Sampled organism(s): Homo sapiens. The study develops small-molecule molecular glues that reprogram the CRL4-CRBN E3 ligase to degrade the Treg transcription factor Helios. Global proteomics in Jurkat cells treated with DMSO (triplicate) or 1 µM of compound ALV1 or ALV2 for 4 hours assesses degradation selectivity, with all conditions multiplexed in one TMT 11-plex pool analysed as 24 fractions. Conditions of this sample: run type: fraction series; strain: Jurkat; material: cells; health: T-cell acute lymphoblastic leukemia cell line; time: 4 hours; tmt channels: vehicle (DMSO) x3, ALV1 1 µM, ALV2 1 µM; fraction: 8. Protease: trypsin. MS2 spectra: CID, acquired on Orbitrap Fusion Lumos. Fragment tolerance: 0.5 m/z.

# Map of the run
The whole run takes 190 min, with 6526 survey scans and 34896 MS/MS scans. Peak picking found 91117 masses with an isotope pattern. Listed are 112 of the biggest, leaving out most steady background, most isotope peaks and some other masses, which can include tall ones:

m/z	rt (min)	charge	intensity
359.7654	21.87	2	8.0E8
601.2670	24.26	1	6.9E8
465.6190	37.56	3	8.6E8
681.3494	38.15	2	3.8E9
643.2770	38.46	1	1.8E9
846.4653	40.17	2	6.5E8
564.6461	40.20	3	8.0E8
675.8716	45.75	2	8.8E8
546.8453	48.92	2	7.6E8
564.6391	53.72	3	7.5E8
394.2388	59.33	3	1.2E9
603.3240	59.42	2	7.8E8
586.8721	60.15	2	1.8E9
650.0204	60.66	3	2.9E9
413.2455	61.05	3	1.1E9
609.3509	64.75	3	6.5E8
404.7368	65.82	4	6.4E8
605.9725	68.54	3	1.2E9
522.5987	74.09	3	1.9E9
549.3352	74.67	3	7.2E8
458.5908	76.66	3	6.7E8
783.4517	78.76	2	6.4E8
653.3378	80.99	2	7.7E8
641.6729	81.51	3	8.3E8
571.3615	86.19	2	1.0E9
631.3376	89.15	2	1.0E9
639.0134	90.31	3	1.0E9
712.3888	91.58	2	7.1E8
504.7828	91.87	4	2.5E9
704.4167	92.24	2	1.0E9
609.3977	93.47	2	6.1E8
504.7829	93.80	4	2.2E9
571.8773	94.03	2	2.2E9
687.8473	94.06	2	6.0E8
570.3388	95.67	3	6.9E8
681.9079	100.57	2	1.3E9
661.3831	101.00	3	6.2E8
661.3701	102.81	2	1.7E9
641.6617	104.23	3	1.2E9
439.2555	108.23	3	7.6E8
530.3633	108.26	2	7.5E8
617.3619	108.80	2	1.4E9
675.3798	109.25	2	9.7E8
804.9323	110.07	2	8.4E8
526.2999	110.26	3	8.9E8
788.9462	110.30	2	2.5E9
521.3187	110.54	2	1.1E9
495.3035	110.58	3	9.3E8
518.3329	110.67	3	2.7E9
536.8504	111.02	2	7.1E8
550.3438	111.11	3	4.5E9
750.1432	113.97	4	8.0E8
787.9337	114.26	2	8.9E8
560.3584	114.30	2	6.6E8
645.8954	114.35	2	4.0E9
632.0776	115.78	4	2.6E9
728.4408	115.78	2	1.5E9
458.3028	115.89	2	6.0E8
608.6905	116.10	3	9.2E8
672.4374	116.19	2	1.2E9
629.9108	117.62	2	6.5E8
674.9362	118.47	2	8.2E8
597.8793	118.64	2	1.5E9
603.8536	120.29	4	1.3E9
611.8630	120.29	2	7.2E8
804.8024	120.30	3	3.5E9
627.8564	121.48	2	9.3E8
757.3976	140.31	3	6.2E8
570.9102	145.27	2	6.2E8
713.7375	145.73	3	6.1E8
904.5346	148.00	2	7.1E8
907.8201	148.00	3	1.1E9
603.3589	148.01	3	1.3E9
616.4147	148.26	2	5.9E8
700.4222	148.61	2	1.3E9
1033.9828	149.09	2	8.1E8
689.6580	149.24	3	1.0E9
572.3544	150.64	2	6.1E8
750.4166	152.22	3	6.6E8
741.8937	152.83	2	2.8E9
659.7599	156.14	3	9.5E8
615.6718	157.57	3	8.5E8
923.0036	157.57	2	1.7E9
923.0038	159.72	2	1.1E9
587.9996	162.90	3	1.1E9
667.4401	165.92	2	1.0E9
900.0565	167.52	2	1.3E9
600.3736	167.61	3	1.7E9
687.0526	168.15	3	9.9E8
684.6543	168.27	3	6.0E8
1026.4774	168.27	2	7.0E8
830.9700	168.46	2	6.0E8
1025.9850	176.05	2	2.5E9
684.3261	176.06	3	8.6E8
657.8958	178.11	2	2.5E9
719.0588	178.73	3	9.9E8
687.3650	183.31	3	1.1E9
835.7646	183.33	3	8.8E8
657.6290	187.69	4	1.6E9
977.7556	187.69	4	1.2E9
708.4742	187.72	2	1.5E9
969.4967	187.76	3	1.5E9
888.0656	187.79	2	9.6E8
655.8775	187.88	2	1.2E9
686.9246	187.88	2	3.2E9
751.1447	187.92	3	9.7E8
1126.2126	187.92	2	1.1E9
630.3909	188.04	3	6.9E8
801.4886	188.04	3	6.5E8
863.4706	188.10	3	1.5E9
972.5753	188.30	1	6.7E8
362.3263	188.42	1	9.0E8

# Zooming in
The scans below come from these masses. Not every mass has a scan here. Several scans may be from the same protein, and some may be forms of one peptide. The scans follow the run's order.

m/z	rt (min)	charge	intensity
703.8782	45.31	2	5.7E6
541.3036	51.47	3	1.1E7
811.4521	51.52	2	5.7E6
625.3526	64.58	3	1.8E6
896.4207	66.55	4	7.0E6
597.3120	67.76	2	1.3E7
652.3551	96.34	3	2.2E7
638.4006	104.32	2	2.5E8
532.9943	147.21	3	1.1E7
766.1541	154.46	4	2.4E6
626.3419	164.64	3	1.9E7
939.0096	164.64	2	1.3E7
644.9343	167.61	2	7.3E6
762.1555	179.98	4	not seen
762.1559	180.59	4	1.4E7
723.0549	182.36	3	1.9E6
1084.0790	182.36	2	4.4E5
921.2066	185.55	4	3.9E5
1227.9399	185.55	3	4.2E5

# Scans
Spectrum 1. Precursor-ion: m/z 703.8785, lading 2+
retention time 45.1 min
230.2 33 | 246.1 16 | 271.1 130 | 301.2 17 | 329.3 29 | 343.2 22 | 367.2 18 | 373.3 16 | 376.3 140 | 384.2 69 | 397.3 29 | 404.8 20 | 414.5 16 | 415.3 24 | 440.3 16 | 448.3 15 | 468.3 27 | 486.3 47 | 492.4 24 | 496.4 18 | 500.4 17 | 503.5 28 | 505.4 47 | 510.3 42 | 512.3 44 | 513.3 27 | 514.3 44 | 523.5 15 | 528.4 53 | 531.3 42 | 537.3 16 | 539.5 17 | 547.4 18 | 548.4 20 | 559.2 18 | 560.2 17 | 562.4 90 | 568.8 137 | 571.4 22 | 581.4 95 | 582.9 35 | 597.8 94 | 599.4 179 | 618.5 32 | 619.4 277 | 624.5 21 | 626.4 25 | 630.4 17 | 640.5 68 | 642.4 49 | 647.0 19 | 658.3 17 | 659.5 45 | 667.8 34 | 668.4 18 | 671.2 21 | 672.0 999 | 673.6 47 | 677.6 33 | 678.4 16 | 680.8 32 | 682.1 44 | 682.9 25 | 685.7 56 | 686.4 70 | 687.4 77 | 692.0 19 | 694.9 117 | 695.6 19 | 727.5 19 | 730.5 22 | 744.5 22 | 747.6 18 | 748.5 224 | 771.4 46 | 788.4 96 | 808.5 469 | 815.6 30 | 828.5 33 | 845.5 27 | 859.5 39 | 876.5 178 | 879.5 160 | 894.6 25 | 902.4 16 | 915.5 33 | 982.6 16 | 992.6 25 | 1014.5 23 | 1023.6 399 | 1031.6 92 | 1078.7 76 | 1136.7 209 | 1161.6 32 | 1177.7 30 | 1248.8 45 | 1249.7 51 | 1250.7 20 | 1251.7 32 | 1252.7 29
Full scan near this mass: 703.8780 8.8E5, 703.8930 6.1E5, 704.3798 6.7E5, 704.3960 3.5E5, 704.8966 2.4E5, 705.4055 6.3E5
Ions assigned:
| m/z | ion |
|---|---|
| 376.3 | y1+ |
| 505.4 | y2+ |
| 562.4 | y3+ |
| 619.4 | y4+ |
| 748.5 | y5+ |
| 876.5 | y6+ |
| 1023.6 | y7+ |
| 512.3 | y7++ |
| 1136.7 | y8+ |
| 568.8 | y8++ |
| 618.5 | y9++ |
| 271.1 | b3+ |
| 384.2 | b4+ |
| 531.3 | b5+ |
| 659.5 | b6+ |
| 788.4 | b7+ |
| 845.5 | b8+ |
| 1031.6 | b10+ |
| 730.5 | y5-H2O+ |
| 859.5 | y6-NH3+ |
| 514.3 | b5-NH3+ |
| 642.4 | b6-NH3+ |
| 771.4 | b7-NH3+ |
| 828.5 | b8-NH3+ |
| 1014.5 | b10-NH3+ |
| 694.9 | precursor-H2O++ |
Potential peptides:
#1 NGVIFQEGGEK(+229.16) - confident
Source protein: THO complex subunit 2 (THOC2, Q8NI27)

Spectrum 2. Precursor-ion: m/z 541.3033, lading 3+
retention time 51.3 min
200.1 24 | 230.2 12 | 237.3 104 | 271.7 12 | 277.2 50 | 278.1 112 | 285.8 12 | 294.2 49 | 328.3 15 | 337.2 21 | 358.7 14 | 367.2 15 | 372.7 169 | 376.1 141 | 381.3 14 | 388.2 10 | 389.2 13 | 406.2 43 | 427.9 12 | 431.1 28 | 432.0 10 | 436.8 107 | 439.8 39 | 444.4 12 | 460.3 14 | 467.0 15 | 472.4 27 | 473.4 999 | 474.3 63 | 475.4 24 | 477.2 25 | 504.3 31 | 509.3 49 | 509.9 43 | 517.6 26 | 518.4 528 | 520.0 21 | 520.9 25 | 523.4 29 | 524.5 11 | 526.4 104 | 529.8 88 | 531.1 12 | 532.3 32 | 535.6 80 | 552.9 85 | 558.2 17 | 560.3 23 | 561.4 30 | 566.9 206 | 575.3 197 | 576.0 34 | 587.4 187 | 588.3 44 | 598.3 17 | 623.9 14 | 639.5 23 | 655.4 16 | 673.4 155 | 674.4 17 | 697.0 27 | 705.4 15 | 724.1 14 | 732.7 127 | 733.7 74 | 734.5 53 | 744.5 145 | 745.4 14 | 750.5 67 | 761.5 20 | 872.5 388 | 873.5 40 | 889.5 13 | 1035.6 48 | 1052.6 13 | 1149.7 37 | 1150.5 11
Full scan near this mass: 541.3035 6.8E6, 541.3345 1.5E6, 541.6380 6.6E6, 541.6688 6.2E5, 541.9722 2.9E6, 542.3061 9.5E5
Ions assigned:
| m/z | ion |
|---|---|
| 473.4 | y2+ |
| 587.4 | y3+ |
| 294.2 | y3++ |
| 750.5 | y4+ |
| 439.8 | y5++ |
| 560.3 | b3+ |
| 673.4 | b4+ |
| 744.5 | b5+ |
| 372.7 | b5++ |
| 872.5 | b6+ |
| 436.8 | b6++ |
| 1035.6 | b7+ |
| 518.4 | b7++ |
| 509.3 | b7-H2O++ |
| 237.3 | y2++ or b2++ |
| 575.3 | y8++ or b8++ |
| 535.6 | precursor-H2O+++ |
| 474.3 | y2+ isotope |
| 588.3 | y3+ isotope |
| 674.4 | b4+ isotope |
| 745.4 | b5+ isotope |
| 873.5 | b6+ isotope |
Potential peptides:
#1 (+229.16)-NESLAQYNPK(+229.16) - confident
Source protein: Phosphatidylinositol 3-kinase regulatory subunit alpha (PIK3R1, P27986)

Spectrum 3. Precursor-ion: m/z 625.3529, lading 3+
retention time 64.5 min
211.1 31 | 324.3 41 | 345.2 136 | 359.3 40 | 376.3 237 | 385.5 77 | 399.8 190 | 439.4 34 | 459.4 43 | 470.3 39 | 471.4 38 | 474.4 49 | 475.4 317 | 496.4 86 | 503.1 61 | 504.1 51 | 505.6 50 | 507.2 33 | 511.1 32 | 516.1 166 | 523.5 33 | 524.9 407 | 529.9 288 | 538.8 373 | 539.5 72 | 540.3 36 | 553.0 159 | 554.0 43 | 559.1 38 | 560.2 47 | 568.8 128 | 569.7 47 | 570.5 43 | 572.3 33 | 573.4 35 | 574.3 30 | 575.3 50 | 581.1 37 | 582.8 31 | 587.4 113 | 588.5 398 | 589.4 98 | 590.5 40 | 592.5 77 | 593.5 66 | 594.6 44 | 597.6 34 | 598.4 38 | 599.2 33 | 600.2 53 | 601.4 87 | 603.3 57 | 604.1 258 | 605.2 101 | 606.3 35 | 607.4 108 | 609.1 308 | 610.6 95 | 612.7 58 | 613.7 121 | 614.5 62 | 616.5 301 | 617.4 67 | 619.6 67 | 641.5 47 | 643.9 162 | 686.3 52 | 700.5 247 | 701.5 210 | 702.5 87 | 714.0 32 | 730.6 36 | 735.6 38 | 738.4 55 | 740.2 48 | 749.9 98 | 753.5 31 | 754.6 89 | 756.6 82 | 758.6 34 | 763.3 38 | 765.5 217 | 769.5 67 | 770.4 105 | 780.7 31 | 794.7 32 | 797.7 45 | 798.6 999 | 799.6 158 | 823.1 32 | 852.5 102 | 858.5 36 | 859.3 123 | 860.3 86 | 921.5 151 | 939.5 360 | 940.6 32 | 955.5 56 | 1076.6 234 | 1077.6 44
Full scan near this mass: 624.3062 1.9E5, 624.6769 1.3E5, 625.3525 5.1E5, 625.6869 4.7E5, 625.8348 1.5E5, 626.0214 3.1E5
Ions assigned:
| m/z | ion |
|---|---|
| 376.3 | y1+ |
| 475.4 | y2+ |
| 588.5 | y3+ |
| 701.5 | y4+ |
| 798.6 | y5+ |
| 399.8 | y5++ |
| 568.8 | y8++ |
| 765.5 | y11++ |
| 345.2 | b1+ |
| 474.4 | b2+ |
| 575.3 | b3+ |
| 738.4 | b4+ |
| 852.5 | b5+ |
| 939.5 | b6+ |
| 470.3 | b6++ |
| 1076.6 | b7+ |
| 538.8 | b7++ |
| 587.4 | b8++ |
| 643.9 | b9++ |
| 700.5 | b10++ |
| 749.9 | b11++ |
| 359.3 | y1-NH3+ |
| 756.6 | y11-H2O++ |
| 921.5 | b6-H2O+ |
| 529.9 | b7-H2O++ |
| 589.4 | y3+ isotope |
| 702.5 | y4+ isotope |
| 799.6 | y5+ isotope |
| 940.6 | b6+ isotope |
| 1077.6 | b7+ isotope |
Potential peptides:
#1 (+229.16)-N(+0.98)ETYNSHPLLVK(+229.16) - confident
Source protein: THO complex subunit 2 (THOC2, Q8NI27)

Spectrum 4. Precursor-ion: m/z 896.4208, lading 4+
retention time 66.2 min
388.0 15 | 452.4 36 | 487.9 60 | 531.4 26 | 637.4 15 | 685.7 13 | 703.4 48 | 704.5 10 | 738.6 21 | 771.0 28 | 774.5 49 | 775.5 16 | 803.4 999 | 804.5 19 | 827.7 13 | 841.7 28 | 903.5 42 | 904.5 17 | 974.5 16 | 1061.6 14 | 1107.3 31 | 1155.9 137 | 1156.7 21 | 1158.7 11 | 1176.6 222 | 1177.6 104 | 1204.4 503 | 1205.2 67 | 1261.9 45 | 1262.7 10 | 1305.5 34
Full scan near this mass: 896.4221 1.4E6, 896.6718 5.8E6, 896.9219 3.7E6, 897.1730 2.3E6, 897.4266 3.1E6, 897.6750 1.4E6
Ions assigned:
| m/z | ion |
|---|---|
| 1107.3 | y19++ |
| 738.6 | y19+++ |
| 1155.9 | y20++ |
| 771.0 | y20+++ |
| 1204.4 | y21++ |
| 803.4 | y21+++ |
| 841.7 | y22+++ |
| 1305.5 | y23++ |
| 531.4 | b3+ |
| 703.4 | b5+ |
| 774.5 | b6+ |
| 903.5 | b7+ |
| 452.4 | b7++ |
| 974.5 | b8+ |
| 487.9 | b8++ |
| 1061.6 | b9+ |
| 1176.6 | b10+ |
| 704.5 | b5+ isotope |
| 775.5 | b6+ isotope |
| 904.5 | b7+ isotope |
| 1177.6 | b10+ isotope |
Potential peptides:
#1 (+229.16)-STLGDAEASDPPPPYSDFHPNNQESTLSHSR - probable
Source protein: BRISC complex subunit Abraxas 2 (ABRAXAS2, Q15018)

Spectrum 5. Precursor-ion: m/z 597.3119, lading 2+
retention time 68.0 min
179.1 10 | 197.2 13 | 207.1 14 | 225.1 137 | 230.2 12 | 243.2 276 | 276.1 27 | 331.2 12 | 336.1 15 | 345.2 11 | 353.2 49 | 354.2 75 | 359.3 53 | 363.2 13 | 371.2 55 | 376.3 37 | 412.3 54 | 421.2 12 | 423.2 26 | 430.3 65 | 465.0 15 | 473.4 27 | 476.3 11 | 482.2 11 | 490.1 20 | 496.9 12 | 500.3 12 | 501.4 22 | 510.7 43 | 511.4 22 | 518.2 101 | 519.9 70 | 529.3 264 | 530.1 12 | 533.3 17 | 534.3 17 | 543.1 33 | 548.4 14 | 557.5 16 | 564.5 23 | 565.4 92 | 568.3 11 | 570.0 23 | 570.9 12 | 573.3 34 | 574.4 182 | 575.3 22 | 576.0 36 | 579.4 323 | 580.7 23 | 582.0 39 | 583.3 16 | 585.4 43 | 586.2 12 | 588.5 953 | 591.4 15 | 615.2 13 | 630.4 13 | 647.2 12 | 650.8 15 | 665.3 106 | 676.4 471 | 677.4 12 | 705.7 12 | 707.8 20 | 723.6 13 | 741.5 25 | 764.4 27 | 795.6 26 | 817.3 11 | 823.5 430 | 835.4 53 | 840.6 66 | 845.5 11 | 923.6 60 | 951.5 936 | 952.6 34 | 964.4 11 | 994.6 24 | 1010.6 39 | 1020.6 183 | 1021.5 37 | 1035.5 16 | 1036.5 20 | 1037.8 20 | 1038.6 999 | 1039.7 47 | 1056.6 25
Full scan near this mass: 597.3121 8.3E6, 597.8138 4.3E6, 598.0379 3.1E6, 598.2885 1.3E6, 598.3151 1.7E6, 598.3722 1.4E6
Ions assigned:
| m/z | ion |
|---|---|
| 243.2 | y2+ |
| 371.2 | y3+ |
| 518.2 | y4+ |
| 665.3 | y5+ |
| 764.4 | y6+ |
| 835.4 | y7+ |
| 359.3 | b1+ |
| 430.3 | b2+ |
| 529.3 | b3+ |
| 676.4 | b4+ |
| 823.5 | b5+ |
| 951.5 | b6+ |
| 1038.6 | b7+ |
| 225.1 | y2-H2O+ |
| 353.2 | y3-H2O+ |
| 354.2 | y3-NH3+ |
| 412.3 | b2-H2O+ |
| 511.4 | b3-H2O+ |
| 1020.6 | b7-H2O+ |
| 501.4 | a3+ |
| 795.6 | a5+ |
| 923.6 | a6+ |
| 1010.6 | a7+ |
| 588.5 | precursor-H2O++ |
| 530.1 | b3+ isotope |
| 677.4 | b4+ isotope |
| 952.6 | b6+ isotope |
| 1039.7 | b7+ isotope |
Potential peptides:
#1 (+229.16)-EAVFFQSH - confident
Source protein: DNA-directed RNA polymerase II subunit RPB9 (POLR2I, P36954)

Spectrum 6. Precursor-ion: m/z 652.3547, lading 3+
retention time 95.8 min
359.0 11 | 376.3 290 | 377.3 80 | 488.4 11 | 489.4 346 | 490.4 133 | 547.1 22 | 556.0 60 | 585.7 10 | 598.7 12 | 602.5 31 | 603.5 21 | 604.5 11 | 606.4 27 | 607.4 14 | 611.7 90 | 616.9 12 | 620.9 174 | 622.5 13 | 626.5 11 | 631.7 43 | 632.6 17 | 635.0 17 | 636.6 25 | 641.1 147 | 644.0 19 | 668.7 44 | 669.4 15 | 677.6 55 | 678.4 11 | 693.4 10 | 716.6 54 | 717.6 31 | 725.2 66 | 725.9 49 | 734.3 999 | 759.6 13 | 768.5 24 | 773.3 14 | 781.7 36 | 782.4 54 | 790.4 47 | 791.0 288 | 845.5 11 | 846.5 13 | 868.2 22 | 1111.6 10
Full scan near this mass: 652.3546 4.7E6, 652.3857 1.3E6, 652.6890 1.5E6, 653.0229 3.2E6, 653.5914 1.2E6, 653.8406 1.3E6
Ions assigned:
| m/z | ion |
|---|---|
| 376.3 | y1+ |
| 489.4 | y2+ |
| 602.5 | y3+ |
| 716.6 | y4+ |
| 606.4 | b4+ |
| 556.0 | b9++ |
| 677.6 | b11++ |
| 734.3 | b12++ |
| 611.7 | b10-H2O++ or b10-NH3++ |
| 490.4 | y2+ isotope |
| 607.4 | b4+ isotope |
| 717.6 | y4+ isotope |
Potential peptides:
#1 (+229.16)-FSAASSDNTENLIK(+229.16) - confident
Source protein: Phosphatidylinositol 3-kinase regulatory subunit alpha (PIK3R1, P27986)

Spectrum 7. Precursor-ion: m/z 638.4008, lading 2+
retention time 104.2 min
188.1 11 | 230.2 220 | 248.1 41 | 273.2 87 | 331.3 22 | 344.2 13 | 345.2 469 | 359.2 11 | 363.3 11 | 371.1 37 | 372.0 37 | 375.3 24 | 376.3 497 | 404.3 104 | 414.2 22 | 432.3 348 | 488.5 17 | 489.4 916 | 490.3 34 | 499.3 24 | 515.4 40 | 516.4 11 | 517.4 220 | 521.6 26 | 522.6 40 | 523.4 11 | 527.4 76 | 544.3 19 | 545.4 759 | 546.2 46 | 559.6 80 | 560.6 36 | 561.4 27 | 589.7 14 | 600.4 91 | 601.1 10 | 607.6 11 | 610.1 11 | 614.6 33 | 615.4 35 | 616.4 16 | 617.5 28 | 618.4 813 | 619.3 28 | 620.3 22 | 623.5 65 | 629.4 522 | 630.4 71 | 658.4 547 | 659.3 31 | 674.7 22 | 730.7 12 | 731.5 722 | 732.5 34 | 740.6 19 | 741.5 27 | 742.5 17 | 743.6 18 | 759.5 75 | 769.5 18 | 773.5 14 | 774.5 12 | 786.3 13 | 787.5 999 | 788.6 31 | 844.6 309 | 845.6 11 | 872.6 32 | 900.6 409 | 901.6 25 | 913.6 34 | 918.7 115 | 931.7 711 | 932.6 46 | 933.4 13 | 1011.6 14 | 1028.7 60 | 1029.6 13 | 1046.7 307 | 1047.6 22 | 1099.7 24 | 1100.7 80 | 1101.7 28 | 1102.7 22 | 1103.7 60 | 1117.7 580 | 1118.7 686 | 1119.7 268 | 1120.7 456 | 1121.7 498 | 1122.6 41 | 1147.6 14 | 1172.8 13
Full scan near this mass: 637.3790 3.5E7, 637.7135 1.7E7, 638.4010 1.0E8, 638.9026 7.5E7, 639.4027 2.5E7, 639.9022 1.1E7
Ions assigned:
| m/z | ion |
|---|---|
| 376.3 | y1+ |
| 489.4 | y2+ |
| 618.4 | y3+ |
| 731.5 | y4+ |
| 844.6 | y5+ |
| 931.7 | y6+ |
| 345.2 | b1+ |
| 432.3 | b2+ |
| 545.4 | b3+ |
| 658.4 | b4+ |
| 787.5 | b5+ |
| 900.6 | b6+ |
| 600.4 | y3-H2O+ |
| 913.6 | y6-H2O+ |
| 414.2 | b2-H2O+ |
| 527.4 | b3-H2O+ |
| 404.3 | a2+ |
| 517.4 | a3+ |
| 759.5 | a5+ |
| 872.6 | a6+ |
| 629.4 | precursor-H2O++ |
| 490.3 | y2+ isotope |
| 546.2 | b3+ isotope |
| 619.3 | y3+ isotope |
| 659.3 | b4+ isotope |
| 732.5 | y4+ isotope |
| 788.6 | b5+ isotope |
| 845.6 | y5+ isotope |
| 901.6 | b6+ isotope |
| 932.6 | y6+ isotope |
Potential peptides:
#1 (+229.16)-DSLIELK(+229.16) - confident
Source protein: THO complex subunit 2 (THOC2, Q8NI27)

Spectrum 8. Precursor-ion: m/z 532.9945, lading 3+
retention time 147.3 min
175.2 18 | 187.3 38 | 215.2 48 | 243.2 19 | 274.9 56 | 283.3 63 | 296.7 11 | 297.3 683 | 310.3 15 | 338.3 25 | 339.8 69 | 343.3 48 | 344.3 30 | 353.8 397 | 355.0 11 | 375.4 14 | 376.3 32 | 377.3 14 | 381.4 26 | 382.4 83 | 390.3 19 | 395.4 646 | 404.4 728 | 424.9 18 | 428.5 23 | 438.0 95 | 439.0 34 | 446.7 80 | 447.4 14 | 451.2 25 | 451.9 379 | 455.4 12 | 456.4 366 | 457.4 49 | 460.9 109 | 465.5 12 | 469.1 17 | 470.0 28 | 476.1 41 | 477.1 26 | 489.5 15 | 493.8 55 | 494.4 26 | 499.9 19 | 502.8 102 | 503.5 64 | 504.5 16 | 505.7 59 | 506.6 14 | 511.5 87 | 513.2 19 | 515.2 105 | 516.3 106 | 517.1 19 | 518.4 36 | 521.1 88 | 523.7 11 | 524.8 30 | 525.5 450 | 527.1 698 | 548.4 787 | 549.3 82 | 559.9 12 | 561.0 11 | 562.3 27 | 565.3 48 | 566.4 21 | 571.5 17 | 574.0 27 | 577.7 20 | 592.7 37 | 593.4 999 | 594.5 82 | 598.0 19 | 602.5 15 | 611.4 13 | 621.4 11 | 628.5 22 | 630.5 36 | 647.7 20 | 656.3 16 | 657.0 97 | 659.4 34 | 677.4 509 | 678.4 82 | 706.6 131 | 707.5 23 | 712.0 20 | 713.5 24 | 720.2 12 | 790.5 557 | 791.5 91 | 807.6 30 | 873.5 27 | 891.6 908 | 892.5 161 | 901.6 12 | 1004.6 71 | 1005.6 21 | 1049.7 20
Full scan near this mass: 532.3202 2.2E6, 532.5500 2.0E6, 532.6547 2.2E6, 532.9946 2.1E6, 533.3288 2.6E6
Ions assigned:
| m/z | ion |
|---|---|
| 338.3 | y2+ |
| 548.4 | y4+ |
| 677.4 | y5+ |
| 790.5 | y6+ |
| 891.6 | y7+ |
| 1004.6 | y8+ |
| 502.8 | y8++ |
| 343.3 | b1+ |
| 456.4 | b2+ |
| 593.4 | b3+ |
| 297.3 | b3++ |
| 706.6 | b4+ |
| 353.8 | b4++ |
| 807.6 | b5+ |
| 404.4 | b5++ |
| 460.9 | b6++ |
| 1049.7 | b7+ |
| 525.5 | b7++ |
| 574.0 | b8++ |
| 630.5 | b9++ |
| 659.4 | y5-H2O+ |
| 873.5 | y7-H2O+ |
| 451.9 | b6-H2O++ |
| 516.3 | b7-H2O++ |
| 527.1 | precursor-H2O+++ |
| 457.4 | b2+ isotope |
| 549.3 | y4+ isotope |
| 594.5 | b3+ isotope |
| 678.4 | y5+ isotope |
| 707.5 | b4+ isotope |
| 791.5 | y6+ isotope |
| 892.5 | y7+ isotope |
| 1005.6 | y8+ isotope |
Potential peptides:
#1 (+229.16)-LIHITIEPLYR - confident
Source protein: THO complex subunit 2 (THOC2, Q8NI27)

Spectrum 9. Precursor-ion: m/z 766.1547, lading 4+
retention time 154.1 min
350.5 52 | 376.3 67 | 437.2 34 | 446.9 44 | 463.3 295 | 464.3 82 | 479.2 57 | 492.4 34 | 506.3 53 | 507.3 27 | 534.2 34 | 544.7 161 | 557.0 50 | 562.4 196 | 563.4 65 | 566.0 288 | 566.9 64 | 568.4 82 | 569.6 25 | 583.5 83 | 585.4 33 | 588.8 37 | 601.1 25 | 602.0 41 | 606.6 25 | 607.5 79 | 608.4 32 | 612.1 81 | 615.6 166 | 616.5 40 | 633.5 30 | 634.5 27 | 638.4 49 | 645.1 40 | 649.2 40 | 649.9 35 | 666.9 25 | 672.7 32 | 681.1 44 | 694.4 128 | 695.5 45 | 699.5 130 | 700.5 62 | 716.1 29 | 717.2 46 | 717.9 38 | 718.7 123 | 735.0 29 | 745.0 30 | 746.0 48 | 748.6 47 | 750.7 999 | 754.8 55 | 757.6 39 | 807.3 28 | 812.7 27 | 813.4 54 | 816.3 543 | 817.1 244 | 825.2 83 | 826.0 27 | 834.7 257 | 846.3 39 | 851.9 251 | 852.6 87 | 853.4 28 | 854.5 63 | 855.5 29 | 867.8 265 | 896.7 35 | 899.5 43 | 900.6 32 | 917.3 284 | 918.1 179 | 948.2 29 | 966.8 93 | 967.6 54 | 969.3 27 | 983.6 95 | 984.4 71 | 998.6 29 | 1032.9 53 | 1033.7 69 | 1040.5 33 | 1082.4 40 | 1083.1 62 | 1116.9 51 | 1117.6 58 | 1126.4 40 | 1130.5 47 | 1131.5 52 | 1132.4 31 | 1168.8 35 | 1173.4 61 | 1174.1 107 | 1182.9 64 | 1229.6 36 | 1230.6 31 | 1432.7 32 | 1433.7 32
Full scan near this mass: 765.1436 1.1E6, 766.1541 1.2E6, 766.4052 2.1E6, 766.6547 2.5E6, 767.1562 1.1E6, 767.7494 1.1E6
Ions assigned:
| m/z | ion |
|---|---|
| 376.3 | y1+ |
| 463.3 | y2+ |
| 562.4 | y3+ |
| 699.5 | y4+ |
| 899.5 | y6+ |
| 998.6 | y7+ |
| 1168.8 | y9+ |
| 717.9 | y11++ |
| 816.3 | y13++ |
| 544.7 | y13+++ |
| 851.9 | y14++ |
| 568.4 | y14+++ |
| 917.3 | y15++ |
| 612.1 | y15+++ |
| 966.8 | y16++ |
| 506.3 | b2+ |
| 607.5 | b3+ |
| 694.4 | b4+ |
| 854.5 | b5+ |
| 983.6 | b6+ |
| 1130.5 | b7+ |
| 566.0 | b7++ |
| 1229.6 | b8+ |
| 615.6 | b8++ |
| 464.3 | y2+ isotope |
| 563.4 | y3+ isotope |
| 608.4 | b3+ isotope |
| 695.5 | b4+ isotope |
| 700.5 | y4+ isotope |
| 855.5 | b5+ isotope |
| 900.6 | y6+ isotope |
| 984.4 | b6+ isotope |
| 1230.6 | b8+ isotope |
Potential peptides:
#1 (+229.16)-YITSC(+57.02)EM(+15.99)VMAPVHEAVVSLHVSK(+229.16) - confident
Source protein: THO complex subunit 2 (THOC2, Q8NI27)

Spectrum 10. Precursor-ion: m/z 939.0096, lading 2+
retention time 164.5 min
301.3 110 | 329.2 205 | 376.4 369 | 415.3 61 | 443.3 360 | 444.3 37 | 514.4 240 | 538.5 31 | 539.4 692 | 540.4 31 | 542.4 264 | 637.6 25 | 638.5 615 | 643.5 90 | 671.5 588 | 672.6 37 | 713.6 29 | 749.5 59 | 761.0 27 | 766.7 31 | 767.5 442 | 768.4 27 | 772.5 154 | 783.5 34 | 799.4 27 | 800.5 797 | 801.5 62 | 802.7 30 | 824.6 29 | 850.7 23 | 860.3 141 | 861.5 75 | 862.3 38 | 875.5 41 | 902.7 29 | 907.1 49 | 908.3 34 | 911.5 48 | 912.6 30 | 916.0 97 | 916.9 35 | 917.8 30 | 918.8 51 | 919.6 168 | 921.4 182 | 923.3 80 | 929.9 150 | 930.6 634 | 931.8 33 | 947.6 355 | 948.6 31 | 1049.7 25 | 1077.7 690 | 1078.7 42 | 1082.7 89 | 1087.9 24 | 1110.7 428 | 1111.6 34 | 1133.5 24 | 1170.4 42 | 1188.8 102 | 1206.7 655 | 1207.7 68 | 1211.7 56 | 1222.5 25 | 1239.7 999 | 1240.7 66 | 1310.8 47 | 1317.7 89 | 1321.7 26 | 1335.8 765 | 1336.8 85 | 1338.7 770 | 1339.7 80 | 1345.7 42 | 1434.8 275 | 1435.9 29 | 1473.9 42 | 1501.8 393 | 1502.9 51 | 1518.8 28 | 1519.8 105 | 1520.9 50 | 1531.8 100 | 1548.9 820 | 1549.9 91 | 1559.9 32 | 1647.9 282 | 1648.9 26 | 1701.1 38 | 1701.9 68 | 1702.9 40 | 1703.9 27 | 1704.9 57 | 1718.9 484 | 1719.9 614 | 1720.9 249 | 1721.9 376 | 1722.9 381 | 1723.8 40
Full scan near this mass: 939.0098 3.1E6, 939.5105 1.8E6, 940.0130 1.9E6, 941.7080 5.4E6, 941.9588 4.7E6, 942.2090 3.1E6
Ions assigned:
| m/z | ion |
|---|---|
| 376.4 | y1+ |
| 539.4 | y2+ |
| 638.5 | y3+ |
| 767.5 | y4+ |
| 930.6 | y5+ |
| 1077.7 | y6+ |
| 1206.7 | y7+ |
| 1335.8 | y8+ |
| 1434.8 | y9+ |
| 1548.9 | y10+ |
| 329.2 | b1+ |
| 443.3 | b2+ |
| 542.4 | b3+ |
| 671.5 | b4+ |
| 800.5 | b5+ |
| 947.6 | b6+ |
| 1110.7 | b7+ |
| 1239.7 | b8+ |
| 1338.7 | b9+ |
| 1501.8 | b10+ |
| 749.5 | y4-H2O+ |
| 1188.8 | y7-H2O+ |
| 1317.7 | y8-H2O+ |
| 1531.8 | y10-NH3+ |
| 783.5 | b5-NH3+ |
| 1321.7 | b9-NH3+ |
| 301.3 | a1+ |
| 415.3 | a2+ |
| 514.4 | a3+ |
| 643.5 | a4+ |
| 772.5 | a5+ |
| 919.6 | a6+ |
| 1082.7 | a7+ |
| 1211.7 | a8+ |
| 1310.8 | a9+ |
| 1473.9 | a10+ |
| 929.9 | precursor-H2O++ |
| 444.3 | b2+ isotope |
| 540.4 | y2+ isotope |
| 672.6 | b4+ isotope |
| 768.4 | y4+ isotope |
| 801.5 | b5+ isotope |
| 948.6 | b6+ isotope |
| 1078.7 | y6+ isotope |
| 1111.6 | b7+ isotope |
| 1207.7 | y7+ isotope |
| 1240.7 | b8+ isotope |
| 1336.8 | y8+ isotope |
| 1339.7 | b9+ isotope |
| 1435.9 | y9+ isotope |
| 1502.9 | b10+ isotope |
| 1549.9 | y10+ isotope |
Potential peptides:
#1 (+229.16)-VNVEEFYEVYK(+229.16) - confident
Source protein: Nucleoside diphosphate kinase homolog 7 (NME7, Q9Y5B8)

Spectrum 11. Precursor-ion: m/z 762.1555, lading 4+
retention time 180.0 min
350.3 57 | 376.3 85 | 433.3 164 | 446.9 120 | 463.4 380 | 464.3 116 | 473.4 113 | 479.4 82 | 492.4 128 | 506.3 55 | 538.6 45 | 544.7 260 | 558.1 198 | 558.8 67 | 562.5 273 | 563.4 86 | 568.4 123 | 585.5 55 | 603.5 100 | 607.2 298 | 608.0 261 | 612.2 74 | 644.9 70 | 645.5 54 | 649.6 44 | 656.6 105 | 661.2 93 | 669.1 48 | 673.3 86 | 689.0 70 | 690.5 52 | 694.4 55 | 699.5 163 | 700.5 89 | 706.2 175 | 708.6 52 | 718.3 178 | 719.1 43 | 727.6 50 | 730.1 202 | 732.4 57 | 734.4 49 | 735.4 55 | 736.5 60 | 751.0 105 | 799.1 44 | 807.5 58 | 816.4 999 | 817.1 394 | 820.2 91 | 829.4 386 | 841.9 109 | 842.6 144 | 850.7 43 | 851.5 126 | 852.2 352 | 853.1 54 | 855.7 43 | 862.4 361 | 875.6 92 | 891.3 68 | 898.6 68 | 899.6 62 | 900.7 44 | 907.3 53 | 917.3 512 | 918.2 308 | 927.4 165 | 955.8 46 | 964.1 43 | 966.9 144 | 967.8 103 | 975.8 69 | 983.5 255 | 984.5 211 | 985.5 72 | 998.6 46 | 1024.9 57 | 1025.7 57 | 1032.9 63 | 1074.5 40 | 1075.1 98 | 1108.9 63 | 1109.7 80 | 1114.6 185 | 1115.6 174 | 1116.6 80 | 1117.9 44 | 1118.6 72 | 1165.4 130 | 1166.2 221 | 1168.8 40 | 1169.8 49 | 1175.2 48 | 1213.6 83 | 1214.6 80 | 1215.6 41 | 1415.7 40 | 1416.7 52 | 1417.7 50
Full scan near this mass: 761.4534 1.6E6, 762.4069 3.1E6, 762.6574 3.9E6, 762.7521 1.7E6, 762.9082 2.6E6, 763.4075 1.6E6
Against scan 9, the neutral mass is about 16.00 Da lighter. Shared peaks include scan 9's y9+, y11++, y13++, y13+++, y14++, y14+++, y15++ and y16++. Moved by the same mass: scan 9's b7+ to 1114.6, b8+ to 1213.6.
Ions assigned:
| m/z | ion |
|---|---|
| 376.3 | y1+ |
| 463.4 | y2+ |
| 562.5 | y3+ |
| 699.5 | y4+ |
| 350.3 | y4++ |
| 998.6 | y7+ |
| 1168.8 | y9+ |
| 718.3 | y11++ |
| 479.4 | y11+++ |
| 816.4 | y13++ |
| 544.7 | y13+++ |
| 851.5 | y14++ |
| 568.4 | y14+++ |
| 917.3 | y15++ |
| 966.9 | y16++ |
| 506.3 | b2+ |
| 694.4 | b4+ |
| 983.5 | b6+ |
| 492.4 | b6++ |
| 1114.6 | b7+ |
| 1213.6 | b8+ |
| 1415.7 | b10+ |
| 842.6 | y14-H2O++ |
| 464.3 | y2+ isotope |
| 563.4 | y3+ isotope |
| 700.5 | y4+ isotope |
| 1214.6 | b8+ isotope |
Potential peptides:
#1 (+229.16)-YITSC(+57.02)EMVMAPVHEAVVSLHVSK(+229.16) - confident
Source protein: THO complex subunit 2 (THOC2, Q8NI27)

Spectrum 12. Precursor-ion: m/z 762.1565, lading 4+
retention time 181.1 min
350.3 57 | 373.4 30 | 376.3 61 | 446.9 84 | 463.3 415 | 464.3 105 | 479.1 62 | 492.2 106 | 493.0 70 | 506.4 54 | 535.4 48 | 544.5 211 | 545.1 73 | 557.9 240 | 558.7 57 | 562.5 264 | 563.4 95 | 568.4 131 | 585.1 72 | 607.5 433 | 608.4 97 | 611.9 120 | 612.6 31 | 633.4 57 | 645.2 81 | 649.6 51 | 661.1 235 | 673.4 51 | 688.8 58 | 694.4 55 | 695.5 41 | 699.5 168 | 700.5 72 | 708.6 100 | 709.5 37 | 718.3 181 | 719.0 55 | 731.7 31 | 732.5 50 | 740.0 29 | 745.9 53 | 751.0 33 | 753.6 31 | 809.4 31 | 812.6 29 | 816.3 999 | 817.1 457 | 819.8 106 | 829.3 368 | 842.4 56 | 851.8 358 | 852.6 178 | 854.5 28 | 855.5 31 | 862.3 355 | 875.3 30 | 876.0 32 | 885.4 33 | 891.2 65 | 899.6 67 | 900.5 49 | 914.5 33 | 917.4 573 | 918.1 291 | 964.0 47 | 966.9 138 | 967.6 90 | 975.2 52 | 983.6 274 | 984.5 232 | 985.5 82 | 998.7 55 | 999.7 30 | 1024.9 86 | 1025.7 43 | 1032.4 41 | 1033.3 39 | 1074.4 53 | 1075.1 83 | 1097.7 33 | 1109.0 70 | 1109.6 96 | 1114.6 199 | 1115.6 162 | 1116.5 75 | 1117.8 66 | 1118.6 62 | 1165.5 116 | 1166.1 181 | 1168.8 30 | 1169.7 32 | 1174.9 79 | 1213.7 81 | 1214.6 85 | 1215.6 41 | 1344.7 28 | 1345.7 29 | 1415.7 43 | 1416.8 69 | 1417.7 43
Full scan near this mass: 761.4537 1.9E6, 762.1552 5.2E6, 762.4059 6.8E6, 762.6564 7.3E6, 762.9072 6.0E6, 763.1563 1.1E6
The same precursor as scan 11. The peaks in common include scan 11's y7+, y9+, y11++, y13++, y14++, y14+++, y15++ and y16++.
Ions assigned:
| m/z | ion |
|---|---|
| 376.3 | y1+ |
| 463.3 | y2+ |
| 562.5 | y3+ |
| 699.5 | y4+ |
| 350.3 | y4++ |
| 812.6 | y5+ |
| 899.6 | y6+ |
| 998.7 | y7+ |
| 1097.7 | y8+ |
| 1168.8 | y9+ |
| 718.3 | y11++ |
| 816.3 | y13++ |
| 851.8 | y14++ |
| 568.4 | y14+++ |
| 917.4 | y15++ |
| 611.9 | y15+++ |
| 966.9 | y16++ |
| 506.4 | b2+ |
| 694.4 | b4+ |
| 854.5 | b5+ |
| 983.6 | b6+ |
| 1114.6 | b7+ |
| 557.9 | b7++ |
| 1213.7 | b8+ |
| 1344.7 | b9+ |
| 1415.7 | b10+ |
| 1024.9 | b16++ |
| 544.5 | y13+++ or y3-H2O+ |
| 607.5 | b3+ or b8++ |
| 464.3 | y2+ isotope |
| 563.4 | y3+ isotope |
| 700.5 | y4+ isotope |
| 900.5 | y6+ isotope |
| 999.7 | y7+ isotope |
| 1115.6 | b7+ isotope |
| 1345.7 | b9+ isotope |
Potential peptides:
#1 (+229.16)-YITSC(+57.02)EMVMAPVHEAVVSLHVSK(+229.16) - confident
Source protein: THO complex subunit 2 (THOC2, Q8NI27)

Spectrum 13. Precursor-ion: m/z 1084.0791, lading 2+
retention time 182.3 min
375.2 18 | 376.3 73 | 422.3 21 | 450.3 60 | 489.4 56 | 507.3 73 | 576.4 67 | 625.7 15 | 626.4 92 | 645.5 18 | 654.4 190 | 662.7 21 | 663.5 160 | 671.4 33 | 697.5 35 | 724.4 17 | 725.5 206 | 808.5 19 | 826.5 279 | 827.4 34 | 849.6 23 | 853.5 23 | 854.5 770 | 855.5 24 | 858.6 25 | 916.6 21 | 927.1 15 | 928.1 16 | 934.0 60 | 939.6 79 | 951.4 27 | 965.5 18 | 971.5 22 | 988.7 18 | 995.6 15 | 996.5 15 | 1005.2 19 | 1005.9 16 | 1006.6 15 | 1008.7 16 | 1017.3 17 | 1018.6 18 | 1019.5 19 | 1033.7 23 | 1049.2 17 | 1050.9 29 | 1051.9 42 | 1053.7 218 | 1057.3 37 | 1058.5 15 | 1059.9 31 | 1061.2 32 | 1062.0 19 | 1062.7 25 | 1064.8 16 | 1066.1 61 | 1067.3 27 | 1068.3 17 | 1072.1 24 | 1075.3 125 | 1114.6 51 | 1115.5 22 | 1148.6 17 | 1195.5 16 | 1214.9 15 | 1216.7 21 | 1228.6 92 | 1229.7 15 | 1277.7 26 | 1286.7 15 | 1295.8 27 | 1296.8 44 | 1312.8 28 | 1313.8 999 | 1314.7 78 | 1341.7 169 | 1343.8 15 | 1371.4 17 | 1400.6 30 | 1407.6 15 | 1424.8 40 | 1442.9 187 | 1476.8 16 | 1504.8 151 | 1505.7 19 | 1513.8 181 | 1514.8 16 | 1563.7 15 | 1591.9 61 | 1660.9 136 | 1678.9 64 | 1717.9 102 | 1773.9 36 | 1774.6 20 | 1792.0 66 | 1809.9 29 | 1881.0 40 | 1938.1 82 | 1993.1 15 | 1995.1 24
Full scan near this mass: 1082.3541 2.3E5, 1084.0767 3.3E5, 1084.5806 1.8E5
Ions assigned:
| m/z | ion |
|---|---|
| 376.3 | y1+ |
| 576.4 | y3+ |
| 663.5 | y4+ |
| 826.5 | y5+ |
| 939.6 | y6+ |
| 1053.7 | y7+ |
| 1216.7 | y8+ |
| 1313.8 | y9+ |
| 1442.9 | y10+ |
| 1513.8 | y11+ |
| 1660.9 | y12+ |
| 1717.9 | y13+ |
| 1881.0 | y14+ |
| 450.3 | b2+ |
| 507.3 | b3+ |
| 654.4 | b4+ |
| 725.5 | b5+ |
| 854.5 | b6+ |
| 951.4 | b7+ |
| 1114.6 | b8+ |
| 1228.6 | b9+ |
| 1341.7 | b10+ |
| 1504.8 | b11+ |
| 1591.9 | b12+ |
| 1678.9 | b13+ |
| 1792.0 | b14+ |
| 1295.8 | y9-H2O+ |
| 1296.8 | y9-NH3+ |
| 1424.8 | y10-H2O+ |
| 1773.9 | b14-H2O+ |
| 422.3 | a2+ |
| 626.4 | a4+ |
| 697.5 | a5+ |
| 1075.3 | precursor-H2O++ |
| 827.4 | y5+ isotope |
| 855.5 | b6+ isotope |
| 1115.5 | b8+ isotope |
| 1229.7 | b9+ isotope |
| 1314.7 | y9+ isotope |
| 1505.7 | b11+ isotope |
| 1514.8 | y11+ isotope |
Potential peptides:
#1 (+229.16)-GYGFAEPYNLYSSLK(+229.16) - confident
Source protein: Phosphatidylinositol 3-kinase regulatory subunit alpha (PIK3R1, P27986) (or a close relative)

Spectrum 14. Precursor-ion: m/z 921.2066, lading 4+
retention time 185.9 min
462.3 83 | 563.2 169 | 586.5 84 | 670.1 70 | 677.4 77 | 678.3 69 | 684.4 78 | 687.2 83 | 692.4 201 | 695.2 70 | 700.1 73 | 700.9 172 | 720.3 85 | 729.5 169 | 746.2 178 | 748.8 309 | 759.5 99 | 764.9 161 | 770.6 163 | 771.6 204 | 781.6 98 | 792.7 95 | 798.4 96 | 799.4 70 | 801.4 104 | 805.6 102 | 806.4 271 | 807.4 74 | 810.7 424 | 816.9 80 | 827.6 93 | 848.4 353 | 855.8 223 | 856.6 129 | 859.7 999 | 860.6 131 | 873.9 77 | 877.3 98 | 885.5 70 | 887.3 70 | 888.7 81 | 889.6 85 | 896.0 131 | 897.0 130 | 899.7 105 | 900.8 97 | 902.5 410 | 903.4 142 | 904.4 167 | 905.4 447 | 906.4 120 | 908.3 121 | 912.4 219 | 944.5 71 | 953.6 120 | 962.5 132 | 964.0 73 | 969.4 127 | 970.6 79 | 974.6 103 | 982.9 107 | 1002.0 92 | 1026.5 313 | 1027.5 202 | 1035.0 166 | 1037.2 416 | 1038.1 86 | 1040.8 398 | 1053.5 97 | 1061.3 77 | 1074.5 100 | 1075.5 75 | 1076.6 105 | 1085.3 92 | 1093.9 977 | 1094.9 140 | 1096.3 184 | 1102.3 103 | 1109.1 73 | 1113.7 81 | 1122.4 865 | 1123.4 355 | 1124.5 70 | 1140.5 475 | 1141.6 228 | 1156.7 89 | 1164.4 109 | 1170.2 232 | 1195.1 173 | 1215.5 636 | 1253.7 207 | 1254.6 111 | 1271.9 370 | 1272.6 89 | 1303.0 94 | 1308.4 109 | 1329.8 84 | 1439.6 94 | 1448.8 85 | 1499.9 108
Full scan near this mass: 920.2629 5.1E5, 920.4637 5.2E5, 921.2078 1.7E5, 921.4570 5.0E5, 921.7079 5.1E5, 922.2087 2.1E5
Ions assigned:
| m/z | ion |
|---|---|
| 462.3 | y4+ |
| 692.4 | y6+ |
| 806.4 | y7+ |
| 969.4 | y8+ |
| 1026.5 | y9+ |
| 1140.5 | y10+ |
| 805.6 | y14++ |
| 1061.3 | y18++ |
| 586.5 | b4+ |
| 770.6 | b6+ |
| 827.6 | b7+ |
| 974.6 | b8+ |
| 859.7 | b15++ |
| 908.3 | b16++ |
| 1037.2 | b18++ |
| 1093.9 | b19++ |
| 1122.4 | b20++ |
| 1215.5 | b21++ |
| 1271.9 | b22++ |
| 1253.7 | y11+ or y22++ |
| 807.4 | y7+ isotope |
| 970.6 | y8+ isotope |
| 1027.5 | y9+ isotope |
| 1141.6 | y10+ isotope |
Potential peptides:
#1 (+229.16)-GSLVALGFSDGQEARPEEIGWLNGYNETTGER - confident
Source protein: Phosphatidylinositol 3-kinase regulatory subunit alpha (PIK3R1, P27986)

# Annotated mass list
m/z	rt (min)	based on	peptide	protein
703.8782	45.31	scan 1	NGVIFQEGGEK(+229.16)	THOC2
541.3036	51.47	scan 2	(+229.16)-NESLAQYNPK(+229.16)	PIK3R1
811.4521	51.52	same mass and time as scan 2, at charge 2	(+229.16)-NESLAQYNPK(+229.16)	PIK3R1
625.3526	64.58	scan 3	(+229.16)-N(+0.98)ETYNSHPLLVK(+229.16)	THOC2
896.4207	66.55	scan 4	(+229.16)-STLGDAEASDPPPPYSDFHPNNQESTLSHSR	ABRAXAS2
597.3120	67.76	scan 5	(+229.16)-EAVFFQSH	POLR2I
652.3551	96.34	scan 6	(+229.16)-FSAASSDNTENLIK(+229.16)	PIK3R1
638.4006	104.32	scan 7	(+229.16)-DSLIELK(+229.16)	THOC2
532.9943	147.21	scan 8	(+229.16)-LIHITIEPLYR	THOC2
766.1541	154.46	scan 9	(+229.16)-YITSC(+57.02)EM(+15.99)VMAPVHEAVVSLHVSK(+229.16)	THOC2
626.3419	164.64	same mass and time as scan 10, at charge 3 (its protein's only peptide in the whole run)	(+229.16)-VNVEEFYEVYK(+229.16)	NME7 (rests on one peptide)
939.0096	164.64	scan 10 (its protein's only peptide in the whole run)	(+229.16)-VNVEEFYEVYK(+229.16)	NME7 (rests on one peptide)
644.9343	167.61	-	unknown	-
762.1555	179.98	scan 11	(+229.16)-YITSC(+57.02)EMVMAPVHEAVVSLHVSK(+229.16)	THOC2
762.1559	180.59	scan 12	(+229.16)-YITSC(+57.02)EMVMAPVHEAVVSLHVSK(+229.16)	THOC2
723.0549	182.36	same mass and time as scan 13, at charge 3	(+229.16)-GYGFAEPYNLYSSLK(+229.16)	PIK3R1 (or a close relative)
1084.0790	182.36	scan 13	(+229.16)-GYGFAEPYNLYSSLK(+229.16)	PIK3R1 (or a close relative)
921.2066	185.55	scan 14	(+229.16)-GSLVALGFSDGQEARPEEIGWLNGYNETTGER	PIK3R1
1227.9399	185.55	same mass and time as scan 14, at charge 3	(+229.16)-GSLVALGFSDGQEARPEEIGWLNGYNETTGER	PIK3R1

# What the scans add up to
- Scans 1, 3, 7, 8, 9, 11 and 12: 5 peptides of THO complex subunit 2 (THOC2, Q8NI27). These scans cover residues 386-396, 529-540, 751-761, 849-871 and 1426-1432 of its 1593 residues.
- Scans 2, 6, 13 and 14: 4 peptides of Phosphatidylinositol 3-kinase regulatory subunit alpha (PIK3R1, P27986). These scans cover residues 35-66, 275-288, 410-419 and 678-692 of its 724 residues. 1 of the peptides could also come from a close relative.